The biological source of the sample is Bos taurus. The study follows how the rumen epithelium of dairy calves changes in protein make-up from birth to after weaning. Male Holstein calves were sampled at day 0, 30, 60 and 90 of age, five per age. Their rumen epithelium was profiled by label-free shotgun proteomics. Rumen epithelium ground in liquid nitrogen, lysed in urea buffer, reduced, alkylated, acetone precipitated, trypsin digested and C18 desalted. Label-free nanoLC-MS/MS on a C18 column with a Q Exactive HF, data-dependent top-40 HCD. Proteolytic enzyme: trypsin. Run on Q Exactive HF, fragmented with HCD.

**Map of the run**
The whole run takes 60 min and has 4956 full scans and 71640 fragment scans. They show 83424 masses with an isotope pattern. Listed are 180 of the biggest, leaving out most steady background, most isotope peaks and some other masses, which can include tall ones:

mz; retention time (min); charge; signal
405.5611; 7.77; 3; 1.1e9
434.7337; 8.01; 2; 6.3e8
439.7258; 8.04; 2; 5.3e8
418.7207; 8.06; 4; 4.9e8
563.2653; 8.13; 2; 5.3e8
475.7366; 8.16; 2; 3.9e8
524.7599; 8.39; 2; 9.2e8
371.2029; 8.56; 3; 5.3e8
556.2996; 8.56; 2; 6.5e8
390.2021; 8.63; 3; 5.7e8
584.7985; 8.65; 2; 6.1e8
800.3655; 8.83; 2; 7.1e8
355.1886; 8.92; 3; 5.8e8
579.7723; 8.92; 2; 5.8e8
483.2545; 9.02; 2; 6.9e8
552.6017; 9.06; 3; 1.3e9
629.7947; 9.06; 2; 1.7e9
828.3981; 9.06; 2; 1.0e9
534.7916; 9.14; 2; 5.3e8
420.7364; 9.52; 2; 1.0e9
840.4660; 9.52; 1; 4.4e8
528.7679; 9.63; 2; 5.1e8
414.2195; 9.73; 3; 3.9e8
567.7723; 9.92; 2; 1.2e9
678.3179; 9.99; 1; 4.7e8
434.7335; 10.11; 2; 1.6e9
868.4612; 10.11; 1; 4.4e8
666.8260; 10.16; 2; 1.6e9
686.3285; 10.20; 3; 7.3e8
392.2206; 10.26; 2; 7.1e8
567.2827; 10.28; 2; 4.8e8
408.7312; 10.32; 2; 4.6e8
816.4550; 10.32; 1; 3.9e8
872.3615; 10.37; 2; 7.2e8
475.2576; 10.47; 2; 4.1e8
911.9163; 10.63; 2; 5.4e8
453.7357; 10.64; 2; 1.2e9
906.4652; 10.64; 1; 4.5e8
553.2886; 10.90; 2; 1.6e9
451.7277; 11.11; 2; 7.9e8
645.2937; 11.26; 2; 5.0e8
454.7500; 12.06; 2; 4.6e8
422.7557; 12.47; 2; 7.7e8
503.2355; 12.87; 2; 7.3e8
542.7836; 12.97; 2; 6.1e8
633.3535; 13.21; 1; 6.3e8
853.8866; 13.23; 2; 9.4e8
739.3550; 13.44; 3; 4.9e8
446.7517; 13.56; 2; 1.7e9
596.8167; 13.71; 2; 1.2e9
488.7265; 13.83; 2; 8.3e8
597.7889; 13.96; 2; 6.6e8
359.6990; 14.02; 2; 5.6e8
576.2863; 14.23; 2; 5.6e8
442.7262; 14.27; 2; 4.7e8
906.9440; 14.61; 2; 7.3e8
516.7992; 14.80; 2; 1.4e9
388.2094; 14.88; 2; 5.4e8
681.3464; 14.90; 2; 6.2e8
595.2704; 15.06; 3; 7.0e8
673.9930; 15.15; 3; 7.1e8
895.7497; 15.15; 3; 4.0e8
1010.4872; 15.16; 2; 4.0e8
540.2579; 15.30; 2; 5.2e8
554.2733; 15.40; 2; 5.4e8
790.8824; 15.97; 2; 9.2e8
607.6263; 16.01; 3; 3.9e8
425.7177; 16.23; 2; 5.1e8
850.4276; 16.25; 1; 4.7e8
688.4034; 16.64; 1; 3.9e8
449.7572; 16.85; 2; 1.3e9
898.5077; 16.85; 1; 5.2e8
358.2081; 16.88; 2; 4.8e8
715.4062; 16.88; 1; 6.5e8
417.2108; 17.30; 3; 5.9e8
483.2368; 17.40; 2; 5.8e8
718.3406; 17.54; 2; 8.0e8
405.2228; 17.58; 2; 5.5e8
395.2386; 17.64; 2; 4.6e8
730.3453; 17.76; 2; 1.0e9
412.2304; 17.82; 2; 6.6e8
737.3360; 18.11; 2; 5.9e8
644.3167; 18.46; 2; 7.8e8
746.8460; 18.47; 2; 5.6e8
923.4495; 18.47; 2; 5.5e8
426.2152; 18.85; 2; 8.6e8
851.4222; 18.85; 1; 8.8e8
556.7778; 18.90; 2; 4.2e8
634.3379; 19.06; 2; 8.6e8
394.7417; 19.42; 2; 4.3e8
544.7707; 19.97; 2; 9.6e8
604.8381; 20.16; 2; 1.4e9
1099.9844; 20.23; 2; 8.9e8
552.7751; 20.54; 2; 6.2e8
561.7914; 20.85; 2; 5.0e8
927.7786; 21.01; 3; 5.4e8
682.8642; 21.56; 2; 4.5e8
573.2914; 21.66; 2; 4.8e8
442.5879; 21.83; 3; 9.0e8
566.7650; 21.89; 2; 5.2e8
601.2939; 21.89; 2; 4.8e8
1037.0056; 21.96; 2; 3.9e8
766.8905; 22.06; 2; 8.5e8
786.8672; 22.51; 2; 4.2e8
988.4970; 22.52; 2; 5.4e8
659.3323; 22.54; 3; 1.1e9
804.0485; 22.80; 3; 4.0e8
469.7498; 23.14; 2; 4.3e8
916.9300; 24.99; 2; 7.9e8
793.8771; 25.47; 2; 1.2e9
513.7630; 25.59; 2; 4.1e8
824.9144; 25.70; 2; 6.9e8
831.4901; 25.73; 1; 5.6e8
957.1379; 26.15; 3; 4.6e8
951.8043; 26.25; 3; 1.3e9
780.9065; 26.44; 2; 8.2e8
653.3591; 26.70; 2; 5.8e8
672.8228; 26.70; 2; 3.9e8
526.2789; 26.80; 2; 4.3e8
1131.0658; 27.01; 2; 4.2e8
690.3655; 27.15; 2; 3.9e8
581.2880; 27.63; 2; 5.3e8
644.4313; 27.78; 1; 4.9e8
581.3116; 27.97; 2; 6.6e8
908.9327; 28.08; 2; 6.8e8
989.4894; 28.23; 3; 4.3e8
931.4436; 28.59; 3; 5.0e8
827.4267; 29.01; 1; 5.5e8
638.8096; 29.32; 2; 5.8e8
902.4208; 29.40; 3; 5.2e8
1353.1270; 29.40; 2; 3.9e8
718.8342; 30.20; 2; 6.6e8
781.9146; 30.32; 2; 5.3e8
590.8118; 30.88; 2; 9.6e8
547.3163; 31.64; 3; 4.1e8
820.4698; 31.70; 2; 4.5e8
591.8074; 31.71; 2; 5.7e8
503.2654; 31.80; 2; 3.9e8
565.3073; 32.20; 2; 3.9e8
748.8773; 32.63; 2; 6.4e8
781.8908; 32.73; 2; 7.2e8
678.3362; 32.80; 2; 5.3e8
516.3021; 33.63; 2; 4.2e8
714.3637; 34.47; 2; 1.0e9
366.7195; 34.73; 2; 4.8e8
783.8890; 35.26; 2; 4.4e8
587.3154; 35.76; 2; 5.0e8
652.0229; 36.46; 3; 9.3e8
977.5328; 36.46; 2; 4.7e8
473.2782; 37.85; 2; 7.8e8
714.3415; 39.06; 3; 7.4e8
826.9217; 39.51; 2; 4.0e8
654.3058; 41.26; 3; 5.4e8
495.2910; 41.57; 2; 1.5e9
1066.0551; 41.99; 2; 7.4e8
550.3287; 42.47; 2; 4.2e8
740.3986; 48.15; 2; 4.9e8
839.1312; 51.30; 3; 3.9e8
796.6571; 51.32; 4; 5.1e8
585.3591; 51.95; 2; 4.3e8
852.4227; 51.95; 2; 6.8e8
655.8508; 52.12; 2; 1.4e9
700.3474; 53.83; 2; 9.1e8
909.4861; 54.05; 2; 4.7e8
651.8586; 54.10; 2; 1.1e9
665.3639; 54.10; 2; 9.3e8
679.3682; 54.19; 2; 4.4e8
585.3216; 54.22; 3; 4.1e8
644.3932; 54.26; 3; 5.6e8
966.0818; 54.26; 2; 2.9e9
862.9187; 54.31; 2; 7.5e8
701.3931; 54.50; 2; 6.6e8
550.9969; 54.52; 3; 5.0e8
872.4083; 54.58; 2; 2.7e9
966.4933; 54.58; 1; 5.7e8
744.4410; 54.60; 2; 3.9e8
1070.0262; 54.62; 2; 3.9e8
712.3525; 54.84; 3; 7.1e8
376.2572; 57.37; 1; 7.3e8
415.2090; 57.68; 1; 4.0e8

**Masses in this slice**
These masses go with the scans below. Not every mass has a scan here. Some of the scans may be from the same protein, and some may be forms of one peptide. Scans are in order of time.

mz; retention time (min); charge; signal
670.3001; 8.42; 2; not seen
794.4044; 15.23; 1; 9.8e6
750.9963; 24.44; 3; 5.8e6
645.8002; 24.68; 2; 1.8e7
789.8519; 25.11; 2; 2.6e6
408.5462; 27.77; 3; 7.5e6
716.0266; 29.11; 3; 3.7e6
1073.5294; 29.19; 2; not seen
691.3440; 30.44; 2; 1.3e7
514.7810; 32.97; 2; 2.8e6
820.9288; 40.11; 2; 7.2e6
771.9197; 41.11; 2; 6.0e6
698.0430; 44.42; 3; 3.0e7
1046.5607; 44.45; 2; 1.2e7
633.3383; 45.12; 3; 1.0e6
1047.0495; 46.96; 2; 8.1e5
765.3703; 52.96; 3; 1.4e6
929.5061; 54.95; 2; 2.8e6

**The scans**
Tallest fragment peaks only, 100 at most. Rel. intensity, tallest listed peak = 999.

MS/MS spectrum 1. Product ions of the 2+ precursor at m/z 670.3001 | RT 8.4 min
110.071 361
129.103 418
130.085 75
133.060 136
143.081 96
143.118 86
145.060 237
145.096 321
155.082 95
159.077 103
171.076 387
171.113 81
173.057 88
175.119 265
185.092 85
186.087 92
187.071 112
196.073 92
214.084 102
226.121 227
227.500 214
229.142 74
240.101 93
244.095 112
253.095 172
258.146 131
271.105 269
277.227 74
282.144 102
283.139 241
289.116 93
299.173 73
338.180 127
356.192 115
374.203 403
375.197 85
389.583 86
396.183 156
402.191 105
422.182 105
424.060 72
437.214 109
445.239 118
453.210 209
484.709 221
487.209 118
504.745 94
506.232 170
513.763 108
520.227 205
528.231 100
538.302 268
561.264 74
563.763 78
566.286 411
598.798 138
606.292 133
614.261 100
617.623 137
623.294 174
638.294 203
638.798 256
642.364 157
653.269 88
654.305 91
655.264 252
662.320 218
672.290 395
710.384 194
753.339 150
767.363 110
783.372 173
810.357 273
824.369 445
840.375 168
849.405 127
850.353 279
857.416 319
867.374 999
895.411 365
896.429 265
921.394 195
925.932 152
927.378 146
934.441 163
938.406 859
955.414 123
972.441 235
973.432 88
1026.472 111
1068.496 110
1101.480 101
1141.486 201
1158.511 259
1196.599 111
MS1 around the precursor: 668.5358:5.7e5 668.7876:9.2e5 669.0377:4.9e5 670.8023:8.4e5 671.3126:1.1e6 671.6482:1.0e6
Plausible peptides:
1. GSSGLAGGSSR(cit)SC(cam)R (0.90)
Peak labels: 145.060 b2, 175.119 y1, 186.087 int AGG, 214.084 b3-H2O, 258.146 int SGL, 271.105 b4-H2O, 289.116 b4, 299.173 int GLAG, 374.203 a5, 402.191 b5, 422.182 y3, 561.264 y4-H2O, 753.339 y6, 810.357 y7, 850.353 y8-NH3, 867.374 y8, 921.394 y9-NH3, 938.406 y9

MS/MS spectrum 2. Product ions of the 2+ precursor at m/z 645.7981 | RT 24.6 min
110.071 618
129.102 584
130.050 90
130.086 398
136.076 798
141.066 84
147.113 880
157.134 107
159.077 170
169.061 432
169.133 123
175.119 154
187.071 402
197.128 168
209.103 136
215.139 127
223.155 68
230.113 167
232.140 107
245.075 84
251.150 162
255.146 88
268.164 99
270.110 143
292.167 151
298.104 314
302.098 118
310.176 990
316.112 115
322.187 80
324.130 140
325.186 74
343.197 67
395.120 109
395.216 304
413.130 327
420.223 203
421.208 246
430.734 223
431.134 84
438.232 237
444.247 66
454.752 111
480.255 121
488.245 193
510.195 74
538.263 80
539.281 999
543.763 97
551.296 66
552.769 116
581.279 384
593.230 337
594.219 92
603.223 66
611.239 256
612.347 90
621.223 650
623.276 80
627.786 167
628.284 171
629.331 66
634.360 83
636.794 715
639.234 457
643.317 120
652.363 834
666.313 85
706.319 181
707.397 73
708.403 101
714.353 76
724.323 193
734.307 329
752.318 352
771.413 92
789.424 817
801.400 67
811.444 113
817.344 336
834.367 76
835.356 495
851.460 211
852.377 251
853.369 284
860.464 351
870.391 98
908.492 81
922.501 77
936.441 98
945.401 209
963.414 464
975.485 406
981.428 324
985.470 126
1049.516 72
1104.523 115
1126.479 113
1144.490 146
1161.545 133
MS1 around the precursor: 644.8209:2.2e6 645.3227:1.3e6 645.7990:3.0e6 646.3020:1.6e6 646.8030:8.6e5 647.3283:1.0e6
Plausible peptides:
1. EGEDAHLTQYK (0.99)
Peak labels: 110.071 imm H, 129.102 y1-H2O, 130.086 y1-NH3, 136.076 imm Y, 147.113 y1, 159.077 a2, 169.061 b2-H2O, 187.071 b2, 197.128 int LT-H2O, 209.103 int AH, 215.139 int LT, 223.155 int HL-CO, 230.113 int TQ, 245.075 int ED, 251.150 int HL, 292.167 y2-H2O, 298.104 b3-H2O, 302.098 int GED, 310.176 y2, 316.112 b3, 322.187 int AHL, 324.130 int DAH, 325.186 int LTQ-H2O, 343.197 int LTQ, 395.216 y6++, 413.130 b4-H2O, 420.223 y3-H2O, 421.208 y3-NH3, 430.734 y7++, 431.134 b4, 438.232 y3, 480.255 int HLTQ, 488.245 y8++, 539.281 y4, 543.763 y9-H2O++, 552.769 y9++, 581.279 y10++, 611.239 a6, 621.223 b6-H2O, 634.360 y5-H2O, 636.794 precursor-H2O++, 639.234 b6, 652.363 y5, 724.323 a7, 734.307 b7-H2O, 752.318 b7, 771.413 y6-H2O, 789.424 y6, 835.356 b8-H2O, 853.369 b8, 860.464 y7, 963.414 b9-H2O, 975.485 y8, 981.428 b9, 1104.523 y9, 1126.479 b10-H2O, 1144.490 b10, 1161.545 y10

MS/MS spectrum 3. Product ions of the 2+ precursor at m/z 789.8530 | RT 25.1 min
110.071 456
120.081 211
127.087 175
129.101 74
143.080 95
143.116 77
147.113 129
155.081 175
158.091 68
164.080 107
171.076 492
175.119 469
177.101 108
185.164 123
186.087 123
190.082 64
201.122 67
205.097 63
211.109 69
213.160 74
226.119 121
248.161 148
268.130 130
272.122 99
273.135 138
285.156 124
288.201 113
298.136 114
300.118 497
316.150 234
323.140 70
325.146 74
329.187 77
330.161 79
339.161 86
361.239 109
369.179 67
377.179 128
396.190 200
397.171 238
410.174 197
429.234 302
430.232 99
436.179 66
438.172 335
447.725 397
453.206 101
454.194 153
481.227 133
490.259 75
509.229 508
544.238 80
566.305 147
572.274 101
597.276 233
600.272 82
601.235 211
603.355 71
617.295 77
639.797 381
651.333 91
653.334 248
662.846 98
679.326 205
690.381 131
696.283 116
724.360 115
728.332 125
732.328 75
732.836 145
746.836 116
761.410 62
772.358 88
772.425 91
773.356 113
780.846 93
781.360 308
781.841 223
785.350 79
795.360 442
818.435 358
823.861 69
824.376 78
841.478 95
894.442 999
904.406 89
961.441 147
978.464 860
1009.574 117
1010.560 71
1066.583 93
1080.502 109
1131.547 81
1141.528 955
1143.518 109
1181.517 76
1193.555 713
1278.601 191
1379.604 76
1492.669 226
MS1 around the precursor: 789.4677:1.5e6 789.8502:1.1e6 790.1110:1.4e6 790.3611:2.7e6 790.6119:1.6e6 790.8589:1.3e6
Plausible peptides:
1. N(deam)GQHYC(cam)GASLISDR (0.95)
Peak labels: 110.071 imm H, 158.091 y1-NH3, 175.119 y1, 298.136 int ISD-H2O, 316.150 int ISD, 377.179 y3, 429.234 int LISD, 438.172 b4, 481.227 y9-NH3++, 490.259 y4, 601.235 b5, 603.355 y5, 639.797 y11++, 690.381 y6, 732.328 y13++, 761.410 y7, 780.846 precursor-H2O++, 818.435 y8, 961.441 y9-NH3, 978.464 y9, 1141.528 y10, 1278.601 y11

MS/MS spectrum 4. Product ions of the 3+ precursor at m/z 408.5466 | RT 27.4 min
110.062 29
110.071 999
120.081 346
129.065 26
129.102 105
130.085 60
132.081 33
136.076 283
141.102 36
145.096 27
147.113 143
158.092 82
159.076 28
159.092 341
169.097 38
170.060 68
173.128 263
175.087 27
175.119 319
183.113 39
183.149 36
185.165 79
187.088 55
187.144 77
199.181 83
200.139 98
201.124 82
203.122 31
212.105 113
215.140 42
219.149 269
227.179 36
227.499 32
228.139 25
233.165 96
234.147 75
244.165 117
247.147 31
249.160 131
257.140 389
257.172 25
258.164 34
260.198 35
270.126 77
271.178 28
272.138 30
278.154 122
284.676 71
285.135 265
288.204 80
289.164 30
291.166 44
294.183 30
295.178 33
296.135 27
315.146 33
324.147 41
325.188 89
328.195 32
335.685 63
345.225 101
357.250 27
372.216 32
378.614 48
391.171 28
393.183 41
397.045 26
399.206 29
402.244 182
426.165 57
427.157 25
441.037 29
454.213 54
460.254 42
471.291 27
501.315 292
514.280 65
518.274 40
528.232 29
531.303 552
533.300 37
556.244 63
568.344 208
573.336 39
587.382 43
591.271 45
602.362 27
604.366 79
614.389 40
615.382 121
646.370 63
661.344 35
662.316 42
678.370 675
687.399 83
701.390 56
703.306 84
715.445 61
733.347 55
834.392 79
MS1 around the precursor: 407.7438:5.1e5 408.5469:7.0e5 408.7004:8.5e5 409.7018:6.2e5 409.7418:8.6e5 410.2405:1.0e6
Plausible peptides:
1. YLLTAAHC(cam)FK (0.99)
Peak labels: 110.071 imm H, 120.081 imm F, 129.102 y1-H2O, 130.085 y1-NH3, 136.076 imm Y, 147.113 y1, 249.160 a2, 294.183 y2, 296.135 y4++, 454.213 y3, 591.271 y4, 662.316 y5, 733.347 y6, 834.392 y7

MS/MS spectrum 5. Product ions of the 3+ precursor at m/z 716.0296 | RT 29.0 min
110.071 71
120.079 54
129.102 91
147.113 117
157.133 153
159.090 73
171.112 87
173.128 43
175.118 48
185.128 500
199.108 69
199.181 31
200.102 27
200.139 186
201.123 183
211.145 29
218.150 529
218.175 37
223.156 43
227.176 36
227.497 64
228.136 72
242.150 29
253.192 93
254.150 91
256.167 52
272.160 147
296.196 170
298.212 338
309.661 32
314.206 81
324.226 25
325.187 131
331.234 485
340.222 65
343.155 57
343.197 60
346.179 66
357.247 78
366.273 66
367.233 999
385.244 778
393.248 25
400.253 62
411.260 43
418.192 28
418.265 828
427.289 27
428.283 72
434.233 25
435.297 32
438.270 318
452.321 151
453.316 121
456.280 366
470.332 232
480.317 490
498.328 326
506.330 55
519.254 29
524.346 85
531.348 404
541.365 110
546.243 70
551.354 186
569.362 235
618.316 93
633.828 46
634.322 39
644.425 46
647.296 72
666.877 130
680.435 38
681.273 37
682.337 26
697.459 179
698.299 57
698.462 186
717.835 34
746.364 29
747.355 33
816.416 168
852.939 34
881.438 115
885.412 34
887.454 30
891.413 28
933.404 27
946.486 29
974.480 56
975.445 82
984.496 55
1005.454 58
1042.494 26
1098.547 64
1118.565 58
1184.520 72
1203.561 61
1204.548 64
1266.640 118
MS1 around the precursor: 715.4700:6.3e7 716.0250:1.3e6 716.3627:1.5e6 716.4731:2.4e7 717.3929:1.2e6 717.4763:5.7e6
Plausible peptides:
1. TPWGLSTHPAGGPAPTPSTGTR (0.90)
Peak labels: 110.071 imm H, 159.090 imm W, 171.112 a2, 175.118 y1, 199.108 b2, 309.661 y6++, 434.233 y4, 618.316 y6, 633.828 y14++, 682.337 y21+++, 816.416 y8, 852.939 y18++, 881.438 y19++, 887.454 y9, 974.480 y20++, 984.496 y10, 1098.547 y12, 1266.640 y14

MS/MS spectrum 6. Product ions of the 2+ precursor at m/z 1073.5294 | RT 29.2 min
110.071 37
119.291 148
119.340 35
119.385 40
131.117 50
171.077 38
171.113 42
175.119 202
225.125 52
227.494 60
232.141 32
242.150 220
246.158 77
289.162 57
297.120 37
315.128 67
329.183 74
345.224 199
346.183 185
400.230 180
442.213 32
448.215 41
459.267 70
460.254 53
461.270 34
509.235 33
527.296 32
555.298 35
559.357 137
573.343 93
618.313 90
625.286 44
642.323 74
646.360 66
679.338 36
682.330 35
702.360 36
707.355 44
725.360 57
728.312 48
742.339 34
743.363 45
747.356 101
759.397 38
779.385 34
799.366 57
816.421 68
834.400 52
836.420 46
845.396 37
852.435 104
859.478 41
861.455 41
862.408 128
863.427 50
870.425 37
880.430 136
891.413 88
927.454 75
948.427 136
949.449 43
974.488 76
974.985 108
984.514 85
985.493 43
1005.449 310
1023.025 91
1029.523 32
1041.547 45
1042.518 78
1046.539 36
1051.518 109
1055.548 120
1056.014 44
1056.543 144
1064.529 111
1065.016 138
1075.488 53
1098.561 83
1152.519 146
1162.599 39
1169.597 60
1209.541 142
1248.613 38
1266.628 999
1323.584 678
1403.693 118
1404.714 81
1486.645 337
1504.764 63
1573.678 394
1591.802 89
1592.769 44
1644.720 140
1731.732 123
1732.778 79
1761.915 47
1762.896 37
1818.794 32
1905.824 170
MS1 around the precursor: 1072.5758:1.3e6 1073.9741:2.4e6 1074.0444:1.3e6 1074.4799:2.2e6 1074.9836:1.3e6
The same neutral mass as scan 5, in a different charge state and at about the same time. The peaks in common include that scan's y1, y6, y8, y10, y12, y14 and y20++.
Plausible peptides:
1. TPWGLSTHPAGGPAPTPSTGTR (0.99)
Peak labels: 110.071 imm H, 171.113 a2, 175.119 y1, 442.213 b4, 527.296 a5, 555.298 b5, 618.313 y6, 642.323 b6, 702.360 y15++, 725.360 b7-H2O, 743.363 b7, 816.421 y8, 852.435 a8, 862.408 b8-H2O, 870.425 y9-NH3, 880.430 b8, 974.488 y20++, 974.985 y20++ M+1, 984.514 y10, 1023.025 y21++, 1041.547 y11, 1064.529 precursor-H2O++, 1065.016 precursor-NH3++, 1098.561 y12, 1169.597 y13, 1248.613 y14-H2O, 1266.628 y14, 1403.693 y15, 1504.764 y16, 1591.802 y17, 1761.915 y19
Likely co-fragmented peptide: LQSSSASYGGGFGGGSC(cam)QLGGGR/2 at m/z 1073.97, with 232.141 y2, 242.150 b2, 289.162 y3, 329.183 b3, 346.183 y4, 459.267 y5, 747.356 y7, 891.413 y9, 1152.519 y12, 1209.541 y13, 1323.584 y15, 1573.678 y17, 1644.720 y18, 1818.794 y20, 1905.824 y21

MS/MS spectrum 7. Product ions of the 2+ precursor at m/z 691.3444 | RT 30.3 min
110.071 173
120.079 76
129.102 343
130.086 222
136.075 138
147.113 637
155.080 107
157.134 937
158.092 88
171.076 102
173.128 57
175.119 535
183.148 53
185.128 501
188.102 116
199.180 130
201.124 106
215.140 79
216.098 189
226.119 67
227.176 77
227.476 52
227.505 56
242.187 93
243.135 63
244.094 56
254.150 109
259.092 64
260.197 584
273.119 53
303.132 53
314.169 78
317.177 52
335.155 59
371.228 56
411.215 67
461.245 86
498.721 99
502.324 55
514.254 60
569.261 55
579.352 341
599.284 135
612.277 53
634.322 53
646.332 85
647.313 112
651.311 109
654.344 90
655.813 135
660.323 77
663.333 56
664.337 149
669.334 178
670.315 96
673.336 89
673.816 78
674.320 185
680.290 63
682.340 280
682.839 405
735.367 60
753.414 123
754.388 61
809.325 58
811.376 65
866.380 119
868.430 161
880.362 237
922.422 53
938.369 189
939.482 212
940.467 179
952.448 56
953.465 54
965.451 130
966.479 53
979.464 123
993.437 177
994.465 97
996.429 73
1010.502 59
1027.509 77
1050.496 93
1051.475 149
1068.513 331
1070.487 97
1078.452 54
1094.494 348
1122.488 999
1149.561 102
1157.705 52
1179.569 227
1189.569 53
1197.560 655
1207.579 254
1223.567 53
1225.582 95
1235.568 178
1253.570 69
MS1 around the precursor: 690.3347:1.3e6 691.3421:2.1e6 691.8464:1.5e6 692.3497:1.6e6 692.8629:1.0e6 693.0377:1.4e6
Plausible peptides:
1. ALEEANTELELK, carrying a sodium ion in place of a proton (+21.982 Da) at an undetermined site (0.90)
Peak labels: 129.102 y1-H2O, 130.086 y1-NH3, 147.113 y1, 157.134 a2, 185.128 b2, 188.102 int NT-CO, 215.140 int LE-CO, 216.098 int NT, 242.187 y2-H2O, 243.135 int LE, 259.092 int EE, 260.197 y2, 314.169 b3, 371.228 y3-H2O, 461.245 y8-H2O++, 502.324 y4, 514.254 b5, 599.284 y10++, 647.313 y11-NH3++, 682.340 precursor-H2O++, 682.839 precursor-NH3++, 754.388 y6, 868.430 y7, 880.362 b8, 939.482 y8, 965.451 a9, 993.437 b9, 1050.496 y9-H2O, 1051.475 y9-NH3, 1068.513 y9, 1094.494 a10, 1122.488 b10, 1179.569 y10-H2O, 1197.560 y10, 1207.579 a11, 1235.568 b11

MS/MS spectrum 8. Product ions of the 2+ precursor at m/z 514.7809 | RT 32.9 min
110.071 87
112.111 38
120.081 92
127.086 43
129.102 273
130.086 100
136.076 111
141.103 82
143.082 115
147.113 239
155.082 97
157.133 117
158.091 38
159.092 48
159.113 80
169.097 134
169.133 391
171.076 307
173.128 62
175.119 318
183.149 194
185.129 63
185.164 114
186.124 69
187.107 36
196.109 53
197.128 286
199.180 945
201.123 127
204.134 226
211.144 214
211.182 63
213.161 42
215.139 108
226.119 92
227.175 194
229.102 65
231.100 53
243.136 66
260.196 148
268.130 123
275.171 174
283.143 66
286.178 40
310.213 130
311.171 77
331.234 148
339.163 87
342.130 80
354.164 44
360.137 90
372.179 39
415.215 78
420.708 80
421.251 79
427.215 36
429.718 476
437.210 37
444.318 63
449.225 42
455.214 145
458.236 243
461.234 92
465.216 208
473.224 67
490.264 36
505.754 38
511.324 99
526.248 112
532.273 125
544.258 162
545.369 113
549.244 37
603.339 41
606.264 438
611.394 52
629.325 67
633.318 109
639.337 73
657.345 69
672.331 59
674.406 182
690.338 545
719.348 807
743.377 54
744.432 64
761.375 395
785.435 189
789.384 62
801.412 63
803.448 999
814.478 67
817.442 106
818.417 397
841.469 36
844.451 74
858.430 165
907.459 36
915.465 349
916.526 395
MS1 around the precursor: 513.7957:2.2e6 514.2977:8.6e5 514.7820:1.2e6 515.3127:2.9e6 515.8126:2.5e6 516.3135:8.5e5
Plausible peptides:
1. LPVLGC(cam)VDR (0.99)
Peak labels: 158.091 y1-NH3, 175.119 y1, 183.149 a2, 211.144 b2, 310.213 b3, 458.236 y8++, 549.244 y4, 606.264 y5, 719.348 y6, 818.417 y7, 915.465 y8

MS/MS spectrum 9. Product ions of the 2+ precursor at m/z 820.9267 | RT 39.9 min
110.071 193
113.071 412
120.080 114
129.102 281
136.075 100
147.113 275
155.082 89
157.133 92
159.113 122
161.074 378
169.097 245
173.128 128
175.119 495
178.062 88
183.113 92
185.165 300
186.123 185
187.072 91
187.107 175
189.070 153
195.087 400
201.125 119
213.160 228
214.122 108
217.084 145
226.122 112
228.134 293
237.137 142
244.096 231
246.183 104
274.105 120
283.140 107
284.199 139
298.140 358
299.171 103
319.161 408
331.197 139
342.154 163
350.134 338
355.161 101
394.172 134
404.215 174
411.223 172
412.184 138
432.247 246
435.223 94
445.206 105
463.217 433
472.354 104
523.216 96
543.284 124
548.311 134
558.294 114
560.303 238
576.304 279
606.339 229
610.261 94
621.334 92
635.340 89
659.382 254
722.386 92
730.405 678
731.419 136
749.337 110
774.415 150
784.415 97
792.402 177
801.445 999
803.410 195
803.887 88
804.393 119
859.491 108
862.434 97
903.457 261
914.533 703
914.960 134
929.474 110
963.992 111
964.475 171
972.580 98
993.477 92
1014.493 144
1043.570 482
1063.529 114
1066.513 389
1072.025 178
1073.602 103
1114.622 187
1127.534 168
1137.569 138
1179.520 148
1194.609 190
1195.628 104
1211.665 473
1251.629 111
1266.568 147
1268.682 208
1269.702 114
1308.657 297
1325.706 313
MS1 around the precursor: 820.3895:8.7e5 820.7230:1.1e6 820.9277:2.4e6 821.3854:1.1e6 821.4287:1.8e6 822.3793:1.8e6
Plausible peptides:
1. VSEGGPAEIAGLQIGDK (0.99)
Peak labels: 129.102 y1-H2O, 147.113 y1, 159.113 a2, 169.097 b2-H2O, 187.107 b2, 274.105 int SEG, 283.140 int GGPA, 298.140 b3-H2O, 299.171 int GLQ, 319.161 y3, 355.161 b4-H2O, 411.223 int PAEI, 412.184 b5-H2O, 432.247 y4, 543.284 y5-NH3, 560.303 y5, 606.339 y12++, 730.405 y7, 784.415 y8-NH3, 801.445 y8, 914.533 y9, 1043.570 y10, 1063.529 b12-H2O, 1114.622 y11, 1211.665 y12, 1268.682 y13, 1325.706 y14

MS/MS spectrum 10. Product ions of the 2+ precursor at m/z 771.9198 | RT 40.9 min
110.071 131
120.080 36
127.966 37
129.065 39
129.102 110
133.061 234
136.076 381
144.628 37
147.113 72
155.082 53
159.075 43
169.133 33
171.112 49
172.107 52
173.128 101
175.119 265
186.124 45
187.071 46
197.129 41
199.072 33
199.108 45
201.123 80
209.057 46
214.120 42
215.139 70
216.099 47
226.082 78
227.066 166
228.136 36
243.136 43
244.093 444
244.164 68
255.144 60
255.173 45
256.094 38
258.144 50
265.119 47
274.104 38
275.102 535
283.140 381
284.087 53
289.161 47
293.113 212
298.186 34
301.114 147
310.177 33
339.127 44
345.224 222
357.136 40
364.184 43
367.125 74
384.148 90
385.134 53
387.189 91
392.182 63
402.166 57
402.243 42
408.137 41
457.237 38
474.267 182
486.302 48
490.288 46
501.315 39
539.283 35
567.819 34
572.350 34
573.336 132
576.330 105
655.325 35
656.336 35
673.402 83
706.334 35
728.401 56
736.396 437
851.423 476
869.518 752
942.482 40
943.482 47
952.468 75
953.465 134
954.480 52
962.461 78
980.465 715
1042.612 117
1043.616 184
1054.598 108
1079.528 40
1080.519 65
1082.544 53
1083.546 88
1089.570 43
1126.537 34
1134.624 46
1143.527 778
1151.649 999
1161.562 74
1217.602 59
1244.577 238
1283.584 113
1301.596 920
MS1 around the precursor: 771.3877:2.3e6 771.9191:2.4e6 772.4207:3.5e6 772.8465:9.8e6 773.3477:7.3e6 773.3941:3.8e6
Plausible peptides:
1. (ac)-SYVPGQPVTAVVQR (0.99)
Peak labels: 136.076 imm Y, 175.119 y1, 265.119 a2, 275.102 b2-H2O, 283.140 int PGQ, 293.113 b2, 364.184 a3, 392.182 b3, 402.243 y3, 490.288 y9-H2O++, 501.315 y4, 567.819 y11-NH3++, 572.350 y5, 576.330 y11++, 673.402 y6, 869.518 y8, 953.465 b9-H2O, 1054.598 y10, 1134.624 y11-NH3, 1151.649 y11
Likely co-fragmented peptide: DQGTYEDYVEGLR/2 at m/z 772.85, with 244.093 b2, 301.114 b3, 345.224 y3, 474.267 y4, 573.336 y5, 736.396 y6, 851.423 y7, 980.465 y8, 1143.527 y9, 1244.577 y10, 1301.596 y11

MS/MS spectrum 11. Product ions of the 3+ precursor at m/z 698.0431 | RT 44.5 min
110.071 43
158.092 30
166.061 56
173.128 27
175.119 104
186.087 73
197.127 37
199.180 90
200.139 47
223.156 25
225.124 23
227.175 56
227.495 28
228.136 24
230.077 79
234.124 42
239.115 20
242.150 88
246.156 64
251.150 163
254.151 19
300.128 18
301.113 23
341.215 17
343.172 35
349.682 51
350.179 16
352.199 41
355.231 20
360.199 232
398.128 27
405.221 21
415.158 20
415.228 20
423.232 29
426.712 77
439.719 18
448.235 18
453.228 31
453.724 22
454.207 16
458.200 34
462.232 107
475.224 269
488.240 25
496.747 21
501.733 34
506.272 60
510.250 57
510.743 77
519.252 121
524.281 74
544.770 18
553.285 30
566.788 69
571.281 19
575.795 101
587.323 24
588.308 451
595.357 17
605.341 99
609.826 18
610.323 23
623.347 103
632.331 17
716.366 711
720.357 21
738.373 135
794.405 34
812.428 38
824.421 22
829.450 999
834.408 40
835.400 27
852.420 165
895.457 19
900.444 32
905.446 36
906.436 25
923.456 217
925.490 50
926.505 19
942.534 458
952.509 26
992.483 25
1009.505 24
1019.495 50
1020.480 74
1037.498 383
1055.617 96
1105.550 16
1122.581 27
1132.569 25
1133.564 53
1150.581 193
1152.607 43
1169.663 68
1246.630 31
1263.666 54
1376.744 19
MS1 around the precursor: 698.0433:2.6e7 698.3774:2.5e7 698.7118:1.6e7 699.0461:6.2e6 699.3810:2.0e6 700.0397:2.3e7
Plausible peptides:
1. IHTATVDNANLLLQIDNAR (0.99)
Peak labels: 110.071 imm H, 158.092 y1-NH3, 175.119 y1, 186.087 int NA, 199.180 int LL-CO, 200.139 int NL-CO, 223.156 a2, 227.175 int LL, 228.136 int NL, 230.077 int DN, 239.115 int HT, 242.150 int LQ, 246.156 y2, 251.150 b2, 300.128 int NAN, 301.113 int DNA, 341.215 int NLL, 343.172 y3-NH3, 349.682 y6-H2O++, 352.199 b3, 355.231 int LLQ, 360.199 y3, 405.221 b4-H2O, 415.158 int DNAN, 415.228 y7++, 423.232 b4, 426.712 b8++, 453.228 b9-H2O++, 458.200 y4-NH3, 462.232 b9++, 475.224 y4, 506.272 b5-H2O, 510.250 b10-H2O++, 510.743 b10-NH3++, 519.252 b10++, 524.281 b5, 566.788 b11-H2O++, 571.281 y5-NH3, 575.795 b11++, 588.308 y5, 595.357 a6, 605.341 b6-H2O, 623.347 b6, 632.331 b12++, 716.366 y6, 738.373 b7, 812.428 y7-NH3, 824.421 a8, 829.450 y7, 834.408 b8-H2O, 852.420 b8, 895.457 a9, 905.446 b9-H2O, 906.436 b9-NH3, 923.456 b9, 942.534 y8, 1009.505 a10, 1019.495 b10-H2O, 1020.480 b10-NH3, 1037.498 b10, 1055.617 y9, 1122.581 a11, 1132.569 b11-H2O, 1133.564 b11-NH3, 1150.581 b11, 1169.663 y10, 1246.630 b12-NH3, 1263.666 b12, 1376.744 b13

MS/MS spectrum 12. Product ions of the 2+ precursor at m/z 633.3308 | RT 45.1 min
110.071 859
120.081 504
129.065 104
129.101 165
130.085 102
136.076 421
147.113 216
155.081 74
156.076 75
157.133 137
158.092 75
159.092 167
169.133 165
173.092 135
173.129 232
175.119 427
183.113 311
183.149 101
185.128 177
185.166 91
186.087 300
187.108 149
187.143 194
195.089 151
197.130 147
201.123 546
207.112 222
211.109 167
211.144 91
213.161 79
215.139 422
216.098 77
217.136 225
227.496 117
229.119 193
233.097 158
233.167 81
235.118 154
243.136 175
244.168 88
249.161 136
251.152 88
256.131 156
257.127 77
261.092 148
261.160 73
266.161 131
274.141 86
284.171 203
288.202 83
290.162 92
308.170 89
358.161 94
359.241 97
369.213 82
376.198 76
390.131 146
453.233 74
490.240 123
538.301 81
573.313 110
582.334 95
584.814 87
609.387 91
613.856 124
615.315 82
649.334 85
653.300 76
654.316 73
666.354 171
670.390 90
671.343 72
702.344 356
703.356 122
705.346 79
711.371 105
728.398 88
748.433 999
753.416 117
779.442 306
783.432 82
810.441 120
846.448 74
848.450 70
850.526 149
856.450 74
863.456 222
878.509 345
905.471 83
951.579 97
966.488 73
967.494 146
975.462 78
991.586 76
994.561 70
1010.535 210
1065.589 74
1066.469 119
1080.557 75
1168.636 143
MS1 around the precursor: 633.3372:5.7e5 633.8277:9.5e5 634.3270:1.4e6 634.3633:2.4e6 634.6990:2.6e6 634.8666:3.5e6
Plausible peptides: unknown

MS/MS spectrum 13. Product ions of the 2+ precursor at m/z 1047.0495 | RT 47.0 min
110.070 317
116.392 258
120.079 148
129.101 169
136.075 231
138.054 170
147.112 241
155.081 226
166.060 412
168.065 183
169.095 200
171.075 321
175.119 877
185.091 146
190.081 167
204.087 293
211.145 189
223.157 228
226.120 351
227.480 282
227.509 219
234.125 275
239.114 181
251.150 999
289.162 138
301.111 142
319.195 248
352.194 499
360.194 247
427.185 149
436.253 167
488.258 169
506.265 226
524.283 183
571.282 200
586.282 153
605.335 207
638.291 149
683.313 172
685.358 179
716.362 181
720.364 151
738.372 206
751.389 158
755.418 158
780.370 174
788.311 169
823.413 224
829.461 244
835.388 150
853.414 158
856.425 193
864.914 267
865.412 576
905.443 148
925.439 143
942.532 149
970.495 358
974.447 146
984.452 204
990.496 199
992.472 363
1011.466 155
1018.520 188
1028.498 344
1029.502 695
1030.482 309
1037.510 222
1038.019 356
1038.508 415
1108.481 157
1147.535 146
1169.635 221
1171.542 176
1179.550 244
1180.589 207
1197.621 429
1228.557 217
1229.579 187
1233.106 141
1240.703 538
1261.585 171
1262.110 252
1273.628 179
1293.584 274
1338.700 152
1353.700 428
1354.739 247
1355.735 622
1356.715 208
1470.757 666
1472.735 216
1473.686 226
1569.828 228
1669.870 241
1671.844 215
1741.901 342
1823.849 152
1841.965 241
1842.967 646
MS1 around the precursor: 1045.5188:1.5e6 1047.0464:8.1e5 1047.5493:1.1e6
Against scan 11, this peptide measures about 0.98 Da heavier. The peaks in common include scan 11's b3, b5, b7, y1, y3, y6, y7 and y8. Moved by the same mass: that scan's b8 to 853.414.
Plausible peptides:
1. IHTATVDN(deam)ANLLLQIDNAR (0.98)
Peak labels: 110.070 imm H, 175.119 y1, 223.157 a2, 251.150 b2, 352.194 b3, 360.194 y3, 506.265 b5-H2O, 524.283 b5, 571.282 y5-NH3, 605.335 b6-H2O, 716.362 y6, 720.364 b7-H2O, 738.372 b7, 829.461 y7, 835.388 b8-H2O, 853.414 b8, 942.532 y8, 990.496 y18++, 1240.703 y11, 1338.700 y12-NH3, 1355.735 y12, 1470.757 y13, 1569.828 y14, 1741.901 y16, 1842.967 y17

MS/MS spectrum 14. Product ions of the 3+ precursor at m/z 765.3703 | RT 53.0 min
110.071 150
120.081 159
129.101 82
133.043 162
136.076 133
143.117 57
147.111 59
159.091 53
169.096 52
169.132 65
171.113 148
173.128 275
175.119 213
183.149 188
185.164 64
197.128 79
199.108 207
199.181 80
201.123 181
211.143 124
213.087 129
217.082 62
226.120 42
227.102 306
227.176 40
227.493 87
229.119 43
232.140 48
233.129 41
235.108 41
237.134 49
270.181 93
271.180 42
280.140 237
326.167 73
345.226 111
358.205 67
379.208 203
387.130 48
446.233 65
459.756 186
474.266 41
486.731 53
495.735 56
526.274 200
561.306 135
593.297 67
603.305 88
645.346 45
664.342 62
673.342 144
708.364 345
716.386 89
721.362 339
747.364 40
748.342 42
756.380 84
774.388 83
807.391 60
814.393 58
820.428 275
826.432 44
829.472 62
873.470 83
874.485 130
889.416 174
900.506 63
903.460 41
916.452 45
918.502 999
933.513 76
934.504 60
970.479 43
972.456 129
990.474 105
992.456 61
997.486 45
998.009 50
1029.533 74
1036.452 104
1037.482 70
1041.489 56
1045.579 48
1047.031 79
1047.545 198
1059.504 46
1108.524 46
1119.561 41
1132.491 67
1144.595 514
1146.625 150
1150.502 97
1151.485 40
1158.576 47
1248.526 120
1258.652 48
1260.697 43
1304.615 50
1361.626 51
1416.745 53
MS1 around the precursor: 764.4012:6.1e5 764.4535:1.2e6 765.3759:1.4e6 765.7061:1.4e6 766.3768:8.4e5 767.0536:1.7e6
Plausible peptides:
1. AAHVFFTDTC(cam)PEPLFSELGR (0.99)
Peak labels: 110.071 imm H, 120.081 imm F, 133.043 imm C(cam), 143.117 int LG-CO, 171.113 int LG, 175.119 y1, 183.149 int PL-CO, 199.108 int PE-CO, 211.143 int PL, 217.082 int TD, 227.102 int PE, 232.140 y2, 235.108 int FS, 237.134 int HV, 280.140 b3, 345.226 y3, 379.208 b4, 387.130 int C(cam)PE, 459.756 y8++, 474.266 y4, 486.731 b9-H2O++, 495.735 b9++, 526.274 b5, 561.306 y5, 645.346 a6, 673.342 b6, 708.364 y6, 756.380 b7-H2O, 774.388 b7, 889.416 b8, 900.506 y8-H2O, 918.502 y8, 972.456 b9-H2O, 990.474 b9, 1029.533 y9-H2O, 1047.545 y9, 1132.491 b10-H2O, 1144.595 y10, 1150.502 b10, 1304.615 y11

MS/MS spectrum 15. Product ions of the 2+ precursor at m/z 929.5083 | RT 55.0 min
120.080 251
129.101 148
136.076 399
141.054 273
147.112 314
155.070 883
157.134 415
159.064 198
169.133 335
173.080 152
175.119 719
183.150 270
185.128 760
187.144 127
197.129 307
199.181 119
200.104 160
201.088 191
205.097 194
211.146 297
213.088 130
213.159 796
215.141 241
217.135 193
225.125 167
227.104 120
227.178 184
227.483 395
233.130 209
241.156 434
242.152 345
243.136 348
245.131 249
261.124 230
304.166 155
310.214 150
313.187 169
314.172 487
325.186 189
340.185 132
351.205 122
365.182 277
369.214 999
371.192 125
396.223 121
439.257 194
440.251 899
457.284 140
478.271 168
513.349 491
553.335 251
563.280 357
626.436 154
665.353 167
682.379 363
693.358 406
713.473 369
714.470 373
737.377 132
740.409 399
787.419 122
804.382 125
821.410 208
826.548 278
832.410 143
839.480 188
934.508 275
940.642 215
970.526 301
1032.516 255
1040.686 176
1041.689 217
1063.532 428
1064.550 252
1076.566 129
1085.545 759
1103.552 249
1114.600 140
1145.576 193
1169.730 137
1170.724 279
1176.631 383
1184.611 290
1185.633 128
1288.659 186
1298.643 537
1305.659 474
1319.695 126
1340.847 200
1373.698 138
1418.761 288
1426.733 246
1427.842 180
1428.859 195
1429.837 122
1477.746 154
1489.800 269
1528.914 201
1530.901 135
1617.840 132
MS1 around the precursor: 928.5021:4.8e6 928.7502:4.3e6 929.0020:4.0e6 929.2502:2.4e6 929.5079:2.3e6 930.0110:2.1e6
Plausible peptides:
1. (+26)-TLQALEIELQSQLSMK (0.75)
Peak labels: 129.101 y1-H2O, 147.112 y1, 213.159 a2, 241.156 b2, 261.124 y2-NH3, 313.187 int LQA, 314.172 int ALE, 351.205 b3-H2O, 365.182 y3, 369.214 b3, 371.192 int ELQ, 440.251 b4, 478.271 y4, 553.335 b5, 665.353 b6-NH3, 682.379 b6, 693.358 y6, 804.382 y7-NH3, 821.410 y7, 934.508 y8, 1063.532 y9, 1176.631 y10, 1288.659 y11-NH3, 1305.659 y11, 1418.761 y12, 1489.800 y13, 1617.840 y14

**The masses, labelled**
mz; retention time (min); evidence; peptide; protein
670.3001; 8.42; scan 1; GSSGLAGGSSR(cit)SC(cam)R; KRT17 (or a close relative)
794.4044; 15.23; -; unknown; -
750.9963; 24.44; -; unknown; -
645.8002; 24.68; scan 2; EGEDAHLTQYK; KRT17 (or a close relative)
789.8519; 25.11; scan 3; N(deam)GQHYC(cam)GASLISDR; TMPRSS11BNL
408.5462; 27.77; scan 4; YLLTAAHC(cam)FK; TMPRSS11BNL
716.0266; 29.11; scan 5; TPWGLSTHPAGGPAPTPSTGTR; NDUFV3
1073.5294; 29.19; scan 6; TPWGLSTHPAGGPAPTPSTGTR; NDUFV3
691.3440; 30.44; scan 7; ALEEANTELELK with a sodium ion in place of a proton (+21.982 Da); the site is not settled; KRT17 (or a close relative)
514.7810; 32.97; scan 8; LPVLGC(cam)VDR; LY6G6C
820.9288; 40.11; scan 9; VSEGGPAEIAGLQIGDK; TAX1BP3
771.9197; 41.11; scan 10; (ac)-SYVPGQPVTAVVQR; TAX1BP3
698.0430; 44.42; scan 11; IHTATVDNANLLLQIDNAR; KRT17 (or a close relative)
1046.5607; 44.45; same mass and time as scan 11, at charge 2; IHTATVDNANLLLQIDNAR; KRT17 (or a close relative)
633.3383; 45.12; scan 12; unknown; -
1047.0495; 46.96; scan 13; IHTATVDN(deam)ANLLLQIDNAR; KRT17 (or a close relative)
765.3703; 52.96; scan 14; AAHVFFTDTC(cam)PEPLFSELGR; STXBP2
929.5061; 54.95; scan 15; (+26)-TLQALEIELQSQLSMK (uncertain); KRT17 (or a close relative), if the peptide is right

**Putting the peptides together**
- Scans 1, 2, 7, 11 and 13: 4 peptides of Keratin, type I cytoskeletal 17 (KRT17, A1L595). These scans cover residues 15-28, 112-123, 153-171 and 397-407 of its 441 residues. Scan 15 may belong here too.
- Scans 3 and 4: 2 peptides of Transmembrane protease serine (TMPRSS11BNL, A0A3Q1MRJ0). These scans cover residues 205-228 of its 416 residues.
- Scans 9 and 10: 2 peptides of Tax1-binding protein 3 (TAX1BP3, Q3ZCD3). These scans cover residues 2-15 and 60-76 of its 124 residues.